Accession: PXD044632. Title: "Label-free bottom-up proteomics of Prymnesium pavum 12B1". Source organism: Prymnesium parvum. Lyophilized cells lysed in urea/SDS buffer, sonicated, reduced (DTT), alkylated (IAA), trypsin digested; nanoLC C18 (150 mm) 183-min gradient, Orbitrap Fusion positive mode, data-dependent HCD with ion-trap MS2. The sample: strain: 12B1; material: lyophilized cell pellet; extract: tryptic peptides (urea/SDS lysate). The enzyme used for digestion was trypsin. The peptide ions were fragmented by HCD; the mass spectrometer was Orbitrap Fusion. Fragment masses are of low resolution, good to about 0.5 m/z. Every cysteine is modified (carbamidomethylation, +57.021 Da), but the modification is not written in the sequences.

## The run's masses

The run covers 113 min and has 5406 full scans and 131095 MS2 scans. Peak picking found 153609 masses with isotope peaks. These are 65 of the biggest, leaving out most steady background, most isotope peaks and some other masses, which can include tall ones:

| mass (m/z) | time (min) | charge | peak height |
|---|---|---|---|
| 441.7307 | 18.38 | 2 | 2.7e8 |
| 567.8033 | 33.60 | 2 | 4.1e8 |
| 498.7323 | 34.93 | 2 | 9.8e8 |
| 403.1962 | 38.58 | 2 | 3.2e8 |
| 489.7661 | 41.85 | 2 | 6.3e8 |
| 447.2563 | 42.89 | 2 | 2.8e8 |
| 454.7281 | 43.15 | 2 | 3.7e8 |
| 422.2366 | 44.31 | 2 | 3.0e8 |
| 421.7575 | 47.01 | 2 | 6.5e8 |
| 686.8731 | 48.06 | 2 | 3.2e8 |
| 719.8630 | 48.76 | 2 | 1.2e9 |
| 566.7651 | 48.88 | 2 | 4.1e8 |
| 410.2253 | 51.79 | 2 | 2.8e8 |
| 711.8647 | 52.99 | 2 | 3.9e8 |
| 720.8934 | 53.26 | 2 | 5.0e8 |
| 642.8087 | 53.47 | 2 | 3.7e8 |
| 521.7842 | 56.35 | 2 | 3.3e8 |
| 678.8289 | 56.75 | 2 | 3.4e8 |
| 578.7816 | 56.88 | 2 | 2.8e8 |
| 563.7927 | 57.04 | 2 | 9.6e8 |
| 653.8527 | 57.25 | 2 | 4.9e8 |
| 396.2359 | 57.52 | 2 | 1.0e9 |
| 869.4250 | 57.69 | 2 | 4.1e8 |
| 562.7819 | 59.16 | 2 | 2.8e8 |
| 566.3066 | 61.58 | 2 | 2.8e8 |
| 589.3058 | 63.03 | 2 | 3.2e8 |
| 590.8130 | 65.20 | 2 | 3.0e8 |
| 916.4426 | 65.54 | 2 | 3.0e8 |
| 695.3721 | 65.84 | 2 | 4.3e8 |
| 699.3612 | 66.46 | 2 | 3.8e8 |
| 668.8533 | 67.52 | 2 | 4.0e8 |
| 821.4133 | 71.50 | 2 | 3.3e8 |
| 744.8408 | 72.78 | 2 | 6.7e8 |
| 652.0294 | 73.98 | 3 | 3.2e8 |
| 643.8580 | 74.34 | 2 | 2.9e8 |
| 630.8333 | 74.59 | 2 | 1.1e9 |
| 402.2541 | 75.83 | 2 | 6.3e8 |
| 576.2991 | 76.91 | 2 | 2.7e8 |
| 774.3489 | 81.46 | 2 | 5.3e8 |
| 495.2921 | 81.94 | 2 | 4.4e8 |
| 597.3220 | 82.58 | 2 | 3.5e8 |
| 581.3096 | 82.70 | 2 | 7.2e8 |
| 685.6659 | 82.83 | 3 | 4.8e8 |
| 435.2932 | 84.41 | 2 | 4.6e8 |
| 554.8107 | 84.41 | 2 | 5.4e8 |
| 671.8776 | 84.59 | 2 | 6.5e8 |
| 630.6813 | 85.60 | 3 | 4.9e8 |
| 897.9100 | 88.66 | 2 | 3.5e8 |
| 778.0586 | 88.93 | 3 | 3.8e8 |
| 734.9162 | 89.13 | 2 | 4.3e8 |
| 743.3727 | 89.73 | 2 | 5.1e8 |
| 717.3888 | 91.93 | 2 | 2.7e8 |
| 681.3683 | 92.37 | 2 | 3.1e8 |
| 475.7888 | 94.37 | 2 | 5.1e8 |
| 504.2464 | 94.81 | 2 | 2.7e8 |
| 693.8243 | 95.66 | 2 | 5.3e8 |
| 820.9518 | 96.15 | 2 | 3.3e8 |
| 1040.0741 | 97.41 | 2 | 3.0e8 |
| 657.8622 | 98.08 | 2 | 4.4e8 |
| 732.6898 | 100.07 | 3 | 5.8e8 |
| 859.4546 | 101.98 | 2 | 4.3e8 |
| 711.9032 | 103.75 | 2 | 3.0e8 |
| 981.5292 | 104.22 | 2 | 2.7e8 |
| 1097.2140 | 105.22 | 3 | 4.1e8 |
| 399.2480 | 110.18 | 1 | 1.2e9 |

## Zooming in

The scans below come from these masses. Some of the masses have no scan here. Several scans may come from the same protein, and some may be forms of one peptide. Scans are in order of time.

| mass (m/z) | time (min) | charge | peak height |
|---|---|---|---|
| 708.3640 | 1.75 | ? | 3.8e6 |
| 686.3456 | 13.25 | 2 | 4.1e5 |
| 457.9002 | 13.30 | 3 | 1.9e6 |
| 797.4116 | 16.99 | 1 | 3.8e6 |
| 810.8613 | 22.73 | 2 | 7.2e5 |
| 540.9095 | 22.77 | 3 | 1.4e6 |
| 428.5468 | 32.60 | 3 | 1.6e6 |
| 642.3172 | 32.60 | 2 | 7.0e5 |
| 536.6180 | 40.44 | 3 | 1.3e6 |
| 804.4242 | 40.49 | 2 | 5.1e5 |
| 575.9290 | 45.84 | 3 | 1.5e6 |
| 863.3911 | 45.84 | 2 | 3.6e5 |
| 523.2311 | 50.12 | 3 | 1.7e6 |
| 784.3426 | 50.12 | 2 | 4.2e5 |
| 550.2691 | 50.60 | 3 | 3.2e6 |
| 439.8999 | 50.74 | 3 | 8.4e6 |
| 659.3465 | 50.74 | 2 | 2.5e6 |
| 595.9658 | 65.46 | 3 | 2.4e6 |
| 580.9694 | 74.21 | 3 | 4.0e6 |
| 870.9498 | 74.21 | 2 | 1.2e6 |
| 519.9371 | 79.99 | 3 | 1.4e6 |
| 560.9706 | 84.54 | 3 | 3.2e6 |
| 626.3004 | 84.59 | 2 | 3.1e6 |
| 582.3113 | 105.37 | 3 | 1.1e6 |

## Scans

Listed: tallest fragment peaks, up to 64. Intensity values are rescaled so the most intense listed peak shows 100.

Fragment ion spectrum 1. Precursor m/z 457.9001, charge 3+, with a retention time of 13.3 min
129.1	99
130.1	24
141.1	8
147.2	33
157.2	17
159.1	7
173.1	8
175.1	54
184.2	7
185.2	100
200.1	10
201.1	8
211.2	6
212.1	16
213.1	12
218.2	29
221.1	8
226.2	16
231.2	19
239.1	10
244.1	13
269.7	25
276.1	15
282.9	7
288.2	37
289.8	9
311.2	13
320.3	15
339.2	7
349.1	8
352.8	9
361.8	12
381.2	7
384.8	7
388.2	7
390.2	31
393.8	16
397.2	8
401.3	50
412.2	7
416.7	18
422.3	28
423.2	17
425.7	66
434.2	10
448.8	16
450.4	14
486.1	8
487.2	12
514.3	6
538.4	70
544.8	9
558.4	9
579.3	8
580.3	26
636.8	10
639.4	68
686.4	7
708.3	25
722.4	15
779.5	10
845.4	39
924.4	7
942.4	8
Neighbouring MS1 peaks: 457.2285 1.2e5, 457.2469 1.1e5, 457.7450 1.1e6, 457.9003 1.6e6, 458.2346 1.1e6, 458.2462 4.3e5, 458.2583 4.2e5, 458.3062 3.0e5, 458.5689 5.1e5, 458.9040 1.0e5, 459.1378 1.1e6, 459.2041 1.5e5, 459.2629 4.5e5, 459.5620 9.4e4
Proposed sequence: VIADKHEETMAK (confident, 99%)
Assignments:
129.1	y1-H2O
147.2	y1
175.1	y3++
185.2	a2
200.1	y2-H2O or b4++
218.2	y2
349.1	y3
381.2	b4-H2O
388.2	b7-H2O++
397.2	b7++
450.4	y4
487.2	y8++
544.8	y9++
579.3	y5
580.3	y10++
636.8	y11++
708.3	y6
845.4	y7

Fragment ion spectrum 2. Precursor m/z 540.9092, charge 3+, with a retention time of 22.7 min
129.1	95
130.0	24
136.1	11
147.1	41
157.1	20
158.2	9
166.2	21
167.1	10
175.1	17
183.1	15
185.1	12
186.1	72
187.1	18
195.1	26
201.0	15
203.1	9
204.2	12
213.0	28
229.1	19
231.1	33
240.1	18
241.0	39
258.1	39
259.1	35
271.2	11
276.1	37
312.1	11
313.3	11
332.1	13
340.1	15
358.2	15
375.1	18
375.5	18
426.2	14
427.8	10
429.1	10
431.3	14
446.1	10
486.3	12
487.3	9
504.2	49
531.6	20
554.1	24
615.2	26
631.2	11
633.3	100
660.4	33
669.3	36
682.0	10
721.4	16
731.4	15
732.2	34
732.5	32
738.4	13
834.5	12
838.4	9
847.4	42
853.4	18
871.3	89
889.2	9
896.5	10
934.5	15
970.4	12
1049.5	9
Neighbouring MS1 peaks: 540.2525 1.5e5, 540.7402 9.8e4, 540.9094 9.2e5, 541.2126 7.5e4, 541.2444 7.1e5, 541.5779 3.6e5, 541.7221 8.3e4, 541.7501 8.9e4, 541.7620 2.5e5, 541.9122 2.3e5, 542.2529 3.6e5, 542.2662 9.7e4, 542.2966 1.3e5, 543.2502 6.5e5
Proposed sequence: EEGKQDSDVEEVEK (confident, 99%)
Assignments:
129.1	y1-H2O
147.1	y1
231.1	a2
241.0	b2-H2O
258.1	y2-H2O
276.1	y2
358.2	y3-NH3
375.1	y3
426.2	b4-H2O
504.2	y4
633.3	y5
669.3	b6-H2O
682.0	y12++
732.2	y6
847.4	y7
871.3	b8-H2O
934.5	y8
970.4	b9-H2O
1049.5	y9

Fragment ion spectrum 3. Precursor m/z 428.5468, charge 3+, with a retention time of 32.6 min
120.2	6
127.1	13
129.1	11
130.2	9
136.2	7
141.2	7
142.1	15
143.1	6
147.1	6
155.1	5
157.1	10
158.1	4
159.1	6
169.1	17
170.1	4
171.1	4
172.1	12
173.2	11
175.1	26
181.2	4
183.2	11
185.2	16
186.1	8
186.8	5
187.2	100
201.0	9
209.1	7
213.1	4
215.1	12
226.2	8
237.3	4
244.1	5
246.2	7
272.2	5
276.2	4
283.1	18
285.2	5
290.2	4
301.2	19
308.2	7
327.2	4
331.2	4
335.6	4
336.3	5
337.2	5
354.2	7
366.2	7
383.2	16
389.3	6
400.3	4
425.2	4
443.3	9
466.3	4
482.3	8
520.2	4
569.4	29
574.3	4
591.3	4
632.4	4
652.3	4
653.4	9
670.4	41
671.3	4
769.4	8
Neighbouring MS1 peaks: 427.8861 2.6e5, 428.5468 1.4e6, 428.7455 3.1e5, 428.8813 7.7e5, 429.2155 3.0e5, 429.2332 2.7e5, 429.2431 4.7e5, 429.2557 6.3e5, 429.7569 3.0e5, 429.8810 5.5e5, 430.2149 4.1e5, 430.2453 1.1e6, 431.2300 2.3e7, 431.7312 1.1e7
Proposed sequence: DVEGNVTSVHAR (confident, 99%)
Assignments:
157.1	y1-H2O
175.1	y1
187.2	a2
215.1	b2
246.2	y2
366.2	y3-NH3
383.2	y3
482.3	y4
569.4	y5
670.4	y6
671.3	y6 M+1
769.4	y7

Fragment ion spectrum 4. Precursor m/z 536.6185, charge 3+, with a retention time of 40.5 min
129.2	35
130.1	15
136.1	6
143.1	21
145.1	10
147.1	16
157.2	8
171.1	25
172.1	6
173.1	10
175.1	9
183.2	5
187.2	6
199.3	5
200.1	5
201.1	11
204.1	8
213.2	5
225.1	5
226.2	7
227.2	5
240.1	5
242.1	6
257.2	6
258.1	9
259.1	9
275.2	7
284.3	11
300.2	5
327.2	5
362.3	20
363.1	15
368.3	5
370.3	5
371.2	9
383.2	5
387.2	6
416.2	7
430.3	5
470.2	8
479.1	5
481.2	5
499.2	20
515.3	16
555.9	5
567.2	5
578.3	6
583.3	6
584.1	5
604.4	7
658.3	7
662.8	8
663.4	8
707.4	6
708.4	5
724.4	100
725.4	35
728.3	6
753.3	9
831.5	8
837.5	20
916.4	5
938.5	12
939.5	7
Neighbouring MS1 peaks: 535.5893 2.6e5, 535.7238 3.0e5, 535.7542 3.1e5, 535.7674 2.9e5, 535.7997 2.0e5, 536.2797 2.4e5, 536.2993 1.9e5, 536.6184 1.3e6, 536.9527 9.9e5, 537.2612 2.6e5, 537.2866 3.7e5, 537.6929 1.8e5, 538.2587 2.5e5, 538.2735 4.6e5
Proposed sequence: LGLSGNQTLPQHSQK (confident, 99%)
Assignments:
129.2	y1-H2O
143.1	a2
147.1	y1
171.1	b2
257.2	y2-H2O
258.1	y2-NH3
275.2	y2
284.3	b3
362.3	y3
371.2	b4
499.2	y4
662.8	y12++
707.4	y6-NH3
724.4	y6
725.4	y6 M+1
837.5	y7
938.5	y8
939.5	y8 M+1

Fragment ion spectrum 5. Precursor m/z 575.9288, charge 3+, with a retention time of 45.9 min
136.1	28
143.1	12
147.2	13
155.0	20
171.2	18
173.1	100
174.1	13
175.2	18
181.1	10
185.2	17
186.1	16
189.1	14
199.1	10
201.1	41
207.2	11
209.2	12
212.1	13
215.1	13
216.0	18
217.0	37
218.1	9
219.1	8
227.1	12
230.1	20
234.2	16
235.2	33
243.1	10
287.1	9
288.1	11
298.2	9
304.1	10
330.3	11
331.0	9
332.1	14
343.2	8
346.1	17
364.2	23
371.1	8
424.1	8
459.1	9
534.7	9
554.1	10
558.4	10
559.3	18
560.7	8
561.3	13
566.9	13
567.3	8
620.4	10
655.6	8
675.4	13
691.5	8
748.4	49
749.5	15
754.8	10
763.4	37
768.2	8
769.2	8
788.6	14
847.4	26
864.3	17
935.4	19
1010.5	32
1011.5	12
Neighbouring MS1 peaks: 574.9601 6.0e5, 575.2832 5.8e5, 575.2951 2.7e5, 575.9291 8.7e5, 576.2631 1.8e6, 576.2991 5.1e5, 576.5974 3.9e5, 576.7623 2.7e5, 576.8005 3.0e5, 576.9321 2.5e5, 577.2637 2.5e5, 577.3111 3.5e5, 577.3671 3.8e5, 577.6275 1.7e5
Proposed sequence: AENTATQYVGHYSER (confident, 99%)
Assignments:
136.1	imm(Y)
173.1	a2
175.2	y1
201.1	b2
287.1	a3 or y2-NH3
304.1	y2
620.4	y10++
691.5	y5
748.4	y6
749.5	y6 M+1
763.4	y13++
847.4	y7
1010.5	y8
1011.5	y8 M+1

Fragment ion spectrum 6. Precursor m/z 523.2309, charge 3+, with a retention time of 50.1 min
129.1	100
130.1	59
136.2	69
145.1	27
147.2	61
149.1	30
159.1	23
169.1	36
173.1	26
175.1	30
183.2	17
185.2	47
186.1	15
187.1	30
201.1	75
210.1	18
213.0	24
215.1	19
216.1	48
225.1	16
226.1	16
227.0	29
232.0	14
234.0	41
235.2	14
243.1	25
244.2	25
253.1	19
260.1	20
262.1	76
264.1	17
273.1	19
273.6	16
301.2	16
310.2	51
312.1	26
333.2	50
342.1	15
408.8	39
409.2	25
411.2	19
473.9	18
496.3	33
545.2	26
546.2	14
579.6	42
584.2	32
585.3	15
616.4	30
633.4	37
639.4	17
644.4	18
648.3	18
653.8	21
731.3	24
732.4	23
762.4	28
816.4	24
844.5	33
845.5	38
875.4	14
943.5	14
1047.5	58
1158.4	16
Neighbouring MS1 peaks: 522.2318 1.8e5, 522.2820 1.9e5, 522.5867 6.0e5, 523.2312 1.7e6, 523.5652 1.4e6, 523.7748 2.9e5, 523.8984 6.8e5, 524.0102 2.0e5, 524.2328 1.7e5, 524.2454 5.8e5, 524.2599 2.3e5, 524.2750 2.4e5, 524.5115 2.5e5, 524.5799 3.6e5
Proposed sequence: TCMQGDIEHSVYK (confident, 99%)
Assignments:
129.1	y1-H2O
136.2	imm(Y)
147.2	y1
234.0	a2
262.1	b2
310.2	y2
409.2	y3
496.3	y4
616.4	y5-NH3
633.4	y5
653.8	y11++
762.4	y6
875.4	y7
1047.5	y9

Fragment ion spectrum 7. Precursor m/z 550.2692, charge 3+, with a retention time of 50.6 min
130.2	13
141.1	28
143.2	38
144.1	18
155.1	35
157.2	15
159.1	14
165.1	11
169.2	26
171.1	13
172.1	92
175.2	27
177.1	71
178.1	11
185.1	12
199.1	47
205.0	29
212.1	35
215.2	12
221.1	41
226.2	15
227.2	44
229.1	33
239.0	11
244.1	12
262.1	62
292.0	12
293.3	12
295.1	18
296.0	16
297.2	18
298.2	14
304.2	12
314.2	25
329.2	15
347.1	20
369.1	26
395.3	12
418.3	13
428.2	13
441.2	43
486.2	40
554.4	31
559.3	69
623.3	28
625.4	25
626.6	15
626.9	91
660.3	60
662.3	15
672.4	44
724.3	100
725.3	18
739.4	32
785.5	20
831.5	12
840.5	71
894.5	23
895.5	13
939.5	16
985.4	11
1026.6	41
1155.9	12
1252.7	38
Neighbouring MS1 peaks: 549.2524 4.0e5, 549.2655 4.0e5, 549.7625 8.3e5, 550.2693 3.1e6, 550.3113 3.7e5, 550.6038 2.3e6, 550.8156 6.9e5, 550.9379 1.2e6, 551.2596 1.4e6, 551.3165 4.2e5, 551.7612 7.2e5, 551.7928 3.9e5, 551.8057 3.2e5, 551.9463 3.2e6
Proposed sequence: NGGPAPESVTNAIHER (confident, 99%)
Assignments:
155.1	b2-NH3
157.2	y1-H2O
172.1	b2
175.2	y1
212.1	b3-NH3
221.1	y3++
229.1	b3
304.2	y2
314.2	y8+++
418.3	y11+++
441.2	y3
554.4	y4
623.3	b7
625.4	y5
626.9	y11++
662.3	y12++
739.4	y6
840.5	y7
939.5	y8
1026.6	y9
1252.7	y11

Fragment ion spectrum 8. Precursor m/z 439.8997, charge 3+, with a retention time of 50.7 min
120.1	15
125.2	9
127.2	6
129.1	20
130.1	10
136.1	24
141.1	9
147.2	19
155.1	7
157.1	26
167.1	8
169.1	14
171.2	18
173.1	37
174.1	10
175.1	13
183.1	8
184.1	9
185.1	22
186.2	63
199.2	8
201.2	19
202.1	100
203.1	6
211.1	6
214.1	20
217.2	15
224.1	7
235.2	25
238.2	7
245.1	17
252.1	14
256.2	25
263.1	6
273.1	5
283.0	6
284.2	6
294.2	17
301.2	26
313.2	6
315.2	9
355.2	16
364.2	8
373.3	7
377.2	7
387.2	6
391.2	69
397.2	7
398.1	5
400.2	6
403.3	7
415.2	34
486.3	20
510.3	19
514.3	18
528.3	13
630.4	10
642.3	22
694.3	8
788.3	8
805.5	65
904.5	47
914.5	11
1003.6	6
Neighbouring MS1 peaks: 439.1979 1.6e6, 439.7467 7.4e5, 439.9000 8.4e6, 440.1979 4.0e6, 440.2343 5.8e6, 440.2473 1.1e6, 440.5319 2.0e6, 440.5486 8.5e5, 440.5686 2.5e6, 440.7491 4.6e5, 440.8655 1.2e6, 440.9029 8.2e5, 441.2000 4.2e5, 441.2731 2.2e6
Proposed sequence: LSNVVYNHPFK (confident, 99%)
Assignments:
120.1	imm(F)
129.1	y1-H2O
136.1	imm(Y)
147.2	y1
173.1	a2
183.1	b2-H2O
201.2	b2
294.2	y2
315.2	b3
391.2	y3
397.2	b4-NH3
403.3	y6++
510.3	y4-H2O
528.3	y4
642.3	y5
805.5	y6
904.5	y7
1003.6	y8

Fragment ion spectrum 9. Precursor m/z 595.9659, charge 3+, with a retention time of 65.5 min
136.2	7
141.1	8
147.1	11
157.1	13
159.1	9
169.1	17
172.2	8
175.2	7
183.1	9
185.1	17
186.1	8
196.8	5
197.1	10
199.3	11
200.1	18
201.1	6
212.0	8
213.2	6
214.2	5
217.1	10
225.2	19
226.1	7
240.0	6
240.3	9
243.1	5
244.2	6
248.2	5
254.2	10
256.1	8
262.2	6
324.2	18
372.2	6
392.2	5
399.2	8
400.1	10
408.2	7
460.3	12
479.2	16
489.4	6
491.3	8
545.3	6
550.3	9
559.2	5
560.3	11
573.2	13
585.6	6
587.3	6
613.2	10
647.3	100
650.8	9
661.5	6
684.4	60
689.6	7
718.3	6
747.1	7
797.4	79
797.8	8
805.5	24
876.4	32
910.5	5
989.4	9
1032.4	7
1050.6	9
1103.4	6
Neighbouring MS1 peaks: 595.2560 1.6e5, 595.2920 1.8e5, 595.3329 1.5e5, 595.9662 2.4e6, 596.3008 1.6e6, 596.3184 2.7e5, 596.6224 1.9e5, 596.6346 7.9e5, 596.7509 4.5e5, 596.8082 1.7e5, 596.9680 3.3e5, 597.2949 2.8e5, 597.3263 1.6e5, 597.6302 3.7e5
Proposed sequence: SHPGAYALLASAPAACTK (confident, 99%)
Assignments:
136.2	imm(Y)
147.1	y1
197.1	a2
225.2	b2
240.3	y4++
248.2	y2
324.2	y6++
399.2	b8++
408.2	y3
479.2	y4
491.3	b10++
550.3	y5
587.3	y12++
613.2	b6
647.3	y6
684.4	b7
718.3	y7
797.4	b8
805.5	y8
876.4	y9
910.5	b9
989.4	y10
1050.6	b11-H2O

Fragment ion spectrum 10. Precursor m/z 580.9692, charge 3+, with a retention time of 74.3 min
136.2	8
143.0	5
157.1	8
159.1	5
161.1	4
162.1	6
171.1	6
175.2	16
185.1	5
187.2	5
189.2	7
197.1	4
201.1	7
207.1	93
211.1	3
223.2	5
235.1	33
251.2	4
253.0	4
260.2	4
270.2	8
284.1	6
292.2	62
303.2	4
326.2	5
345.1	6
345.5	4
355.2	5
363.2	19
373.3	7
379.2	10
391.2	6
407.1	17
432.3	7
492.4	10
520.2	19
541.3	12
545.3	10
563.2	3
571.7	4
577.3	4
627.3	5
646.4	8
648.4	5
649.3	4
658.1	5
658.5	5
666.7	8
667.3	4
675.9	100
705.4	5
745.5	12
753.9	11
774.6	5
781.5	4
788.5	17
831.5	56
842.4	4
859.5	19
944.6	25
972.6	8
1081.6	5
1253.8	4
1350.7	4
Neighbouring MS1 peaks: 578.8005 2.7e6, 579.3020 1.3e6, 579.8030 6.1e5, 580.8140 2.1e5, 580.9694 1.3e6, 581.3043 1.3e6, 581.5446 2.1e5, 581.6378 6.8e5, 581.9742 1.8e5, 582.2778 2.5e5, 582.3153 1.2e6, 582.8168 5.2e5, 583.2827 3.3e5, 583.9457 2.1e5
Proposed sequence: SFGVPGDHLGQTTVGIR (confident, 99%)
Assignments:
157.1	y1-H2O
175.2	y1
207.1	a2
235.1	b2
270.2	y2-H2O
292.2	b3
363.2	a4
373.3	b4-H2O
391.2	b4
541.3	y10++
545.3	y5
627.3	y12++
646.4	y6
675.9	y13++
753.9	y15++
774.6	y7
831.5	y8
944.6	y9
1081.6	y10
1253.8	y12
1350.7	y13

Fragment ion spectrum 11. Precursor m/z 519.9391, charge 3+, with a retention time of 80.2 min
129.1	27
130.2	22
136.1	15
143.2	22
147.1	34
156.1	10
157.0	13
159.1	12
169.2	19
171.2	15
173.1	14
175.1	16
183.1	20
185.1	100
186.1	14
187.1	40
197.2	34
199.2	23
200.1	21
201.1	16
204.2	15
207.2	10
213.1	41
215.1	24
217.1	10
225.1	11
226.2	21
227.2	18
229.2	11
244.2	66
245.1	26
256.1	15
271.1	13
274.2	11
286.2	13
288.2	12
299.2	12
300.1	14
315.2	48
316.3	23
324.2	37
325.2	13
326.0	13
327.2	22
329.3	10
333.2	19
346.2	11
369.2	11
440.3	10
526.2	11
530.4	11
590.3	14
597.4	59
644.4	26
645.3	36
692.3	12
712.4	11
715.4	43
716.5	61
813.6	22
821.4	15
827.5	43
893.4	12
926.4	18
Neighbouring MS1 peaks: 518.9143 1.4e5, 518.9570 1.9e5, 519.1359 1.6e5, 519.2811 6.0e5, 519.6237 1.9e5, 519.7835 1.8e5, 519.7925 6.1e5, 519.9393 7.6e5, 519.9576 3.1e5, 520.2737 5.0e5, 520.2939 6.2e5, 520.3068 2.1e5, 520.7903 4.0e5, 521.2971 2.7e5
Proposed sequence: no reliable match

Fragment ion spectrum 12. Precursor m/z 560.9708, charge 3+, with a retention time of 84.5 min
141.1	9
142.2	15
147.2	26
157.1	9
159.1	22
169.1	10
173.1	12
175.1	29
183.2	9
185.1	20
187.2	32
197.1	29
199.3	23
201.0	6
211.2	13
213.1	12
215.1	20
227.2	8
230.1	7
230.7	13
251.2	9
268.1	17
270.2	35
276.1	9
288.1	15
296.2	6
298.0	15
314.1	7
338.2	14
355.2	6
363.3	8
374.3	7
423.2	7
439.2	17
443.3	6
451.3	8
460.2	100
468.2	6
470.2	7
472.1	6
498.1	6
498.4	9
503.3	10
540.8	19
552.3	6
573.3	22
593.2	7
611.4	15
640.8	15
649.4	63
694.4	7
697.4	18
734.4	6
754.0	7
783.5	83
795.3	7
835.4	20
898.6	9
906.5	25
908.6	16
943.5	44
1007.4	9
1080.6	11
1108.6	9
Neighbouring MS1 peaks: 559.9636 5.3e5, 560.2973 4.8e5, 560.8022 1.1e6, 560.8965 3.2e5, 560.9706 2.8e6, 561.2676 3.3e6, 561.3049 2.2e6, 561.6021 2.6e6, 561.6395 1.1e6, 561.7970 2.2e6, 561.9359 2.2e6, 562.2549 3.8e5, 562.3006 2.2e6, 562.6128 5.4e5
Proposed sequence: SSIISLHCPLLPSTR (confident, 99%)
Assignments:
147.2	a2
157.1	b2-H2O or y1-H2O
175.1	y1 or b2
230.7	y4++
270.2	b3-H2O
276.1	y2
288.1	b3
363.3	y3
443.3	y4-NH3
460.2	y4
470.2	b5-H2O
472.1	y8++
498.4	b9++
540.8	y9++
573.3	y5
611.4	b11++
640.8	y11++
694.4	b13-H2O++
697.4	y12++
783.5	y7
898.6	b8
943.5	y8
1080.6	y9
1108.6	b10

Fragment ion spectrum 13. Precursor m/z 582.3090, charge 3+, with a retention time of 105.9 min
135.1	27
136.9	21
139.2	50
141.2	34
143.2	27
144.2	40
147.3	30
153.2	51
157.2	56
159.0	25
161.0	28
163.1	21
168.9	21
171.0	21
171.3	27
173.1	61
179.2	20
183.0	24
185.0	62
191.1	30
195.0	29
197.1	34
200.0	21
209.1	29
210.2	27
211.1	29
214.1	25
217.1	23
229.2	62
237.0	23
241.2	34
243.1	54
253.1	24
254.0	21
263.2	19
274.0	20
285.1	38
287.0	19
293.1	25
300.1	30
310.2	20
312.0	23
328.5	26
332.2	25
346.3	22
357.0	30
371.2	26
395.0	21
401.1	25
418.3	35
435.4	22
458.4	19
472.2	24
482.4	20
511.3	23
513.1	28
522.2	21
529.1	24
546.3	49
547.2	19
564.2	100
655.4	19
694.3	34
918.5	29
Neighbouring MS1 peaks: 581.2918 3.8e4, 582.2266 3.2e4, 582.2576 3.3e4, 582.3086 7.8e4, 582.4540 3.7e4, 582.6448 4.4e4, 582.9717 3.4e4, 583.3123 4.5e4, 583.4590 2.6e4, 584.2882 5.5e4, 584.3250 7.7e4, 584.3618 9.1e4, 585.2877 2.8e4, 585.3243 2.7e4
Proposed sequence: VGM[+15.9949]DSLVVVPISQASAR (doubtful, 35%)
Assignments:
139.2	b2-H2O
157.2	b2 or y1-H2O
310.2	y6++ or b6++
401.1	b4-H2O
564.2	y11++ or b11++

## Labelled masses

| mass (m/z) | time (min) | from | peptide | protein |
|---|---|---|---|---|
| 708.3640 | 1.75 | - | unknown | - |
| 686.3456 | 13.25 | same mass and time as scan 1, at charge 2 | VIADKHEETMAK | 26S proteasome regulatory subunit RPN2 C-terminal domain-containing protein (A0AB34JV60) |
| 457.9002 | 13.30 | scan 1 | VIADKHEETMAK | 26S proteasome regulatory subunit RPN2 C-terminal domain-containing protein (A0AB34JV60) |
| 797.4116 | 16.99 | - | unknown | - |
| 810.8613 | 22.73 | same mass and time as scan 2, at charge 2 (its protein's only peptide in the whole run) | EEGKQDSDVEEVEK | Chromo domain-containing protein (A0AB34JUW1) (rests on one peptide) |
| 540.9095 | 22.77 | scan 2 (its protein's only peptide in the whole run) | EEGKQDSDVEEVEK | Chromo domain-containing protein (A0AB34JUW1) (rests on one peptide) |
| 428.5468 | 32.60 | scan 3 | DVEGNVTSVHAR | glutamate--tRNA ligase (A0AB34JQQ0) |
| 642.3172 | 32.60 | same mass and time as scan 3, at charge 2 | DVEGNVTSVHAR | glutamate--tRNA ligase (A0AB34JQQ0) |
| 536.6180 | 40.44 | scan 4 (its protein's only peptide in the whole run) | LGLSGNQTLPQHSQK | MAGE domain-containing protein (A0AB34J4Q7) (rests on one peptide) |
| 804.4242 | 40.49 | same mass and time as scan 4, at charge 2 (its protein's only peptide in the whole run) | LGLSGNQTLPQHSQK | MAGE domain-containing protein (A0AB34J4Q7) (rests on one peptide) |
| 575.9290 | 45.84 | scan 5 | AENTATQYVGHYSER | histidine kinase (A0AB34IPK4) |
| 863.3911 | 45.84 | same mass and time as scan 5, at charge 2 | AENTATQYVGHYSER | histidine kinase (A0AB34IPK4) |
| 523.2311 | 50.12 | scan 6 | TCMQGDIEHSVYK | Mitochondrial carrier protein (A0AB34JGF3) |
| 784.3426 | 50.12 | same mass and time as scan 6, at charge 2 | TCMQGDIEHSVYK | Mitochondrial carrier protein (A0AB34JGF3) |
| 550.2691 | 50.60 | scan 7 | NGGPAPESVTNAIHER | phosphoglucomutase (alpha-D-glucose-1,6-bisphosphate-dependent) (A0AB34JVD1) |
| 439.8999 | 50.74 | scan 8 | LSNVVYNHPFK | HIG1 domain-containing protein (A0AB34KCE9) |
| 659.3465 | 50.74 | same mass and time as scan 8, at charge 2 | LSNVVYNHPFK | HIG1 domain-containing protein (A0AB34KCE9) |
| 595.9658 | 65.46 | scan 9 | SHPGAYALLASAPAACTK | Uncharacterized protein (A0AB34JPN7) |
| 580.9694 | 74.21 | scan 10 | SFGVPGDHLGQTTVGIR | Aldehyde dehydrogenase domain-containing protein (A0AB34K401) |
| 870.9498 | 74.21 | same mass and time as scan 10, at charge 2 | SFGVPGDHLGQTTVGIR | Aldehyde dehydrogenase domain-containing protein (A0AB34K401) |
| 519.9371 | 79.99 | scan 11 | unknown | - |
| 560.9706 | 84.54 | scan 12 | SSIISLHCPLLPSTR | D-lactate dehydrogenase (A0AB34IZ01) |
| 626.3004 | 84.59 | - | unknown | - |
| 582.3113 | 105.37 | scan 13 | VGM[+15.9949]DSLVVVPISQASAR (only a guess) | RNA helicase (A0AB34JER9), if the peptide is right |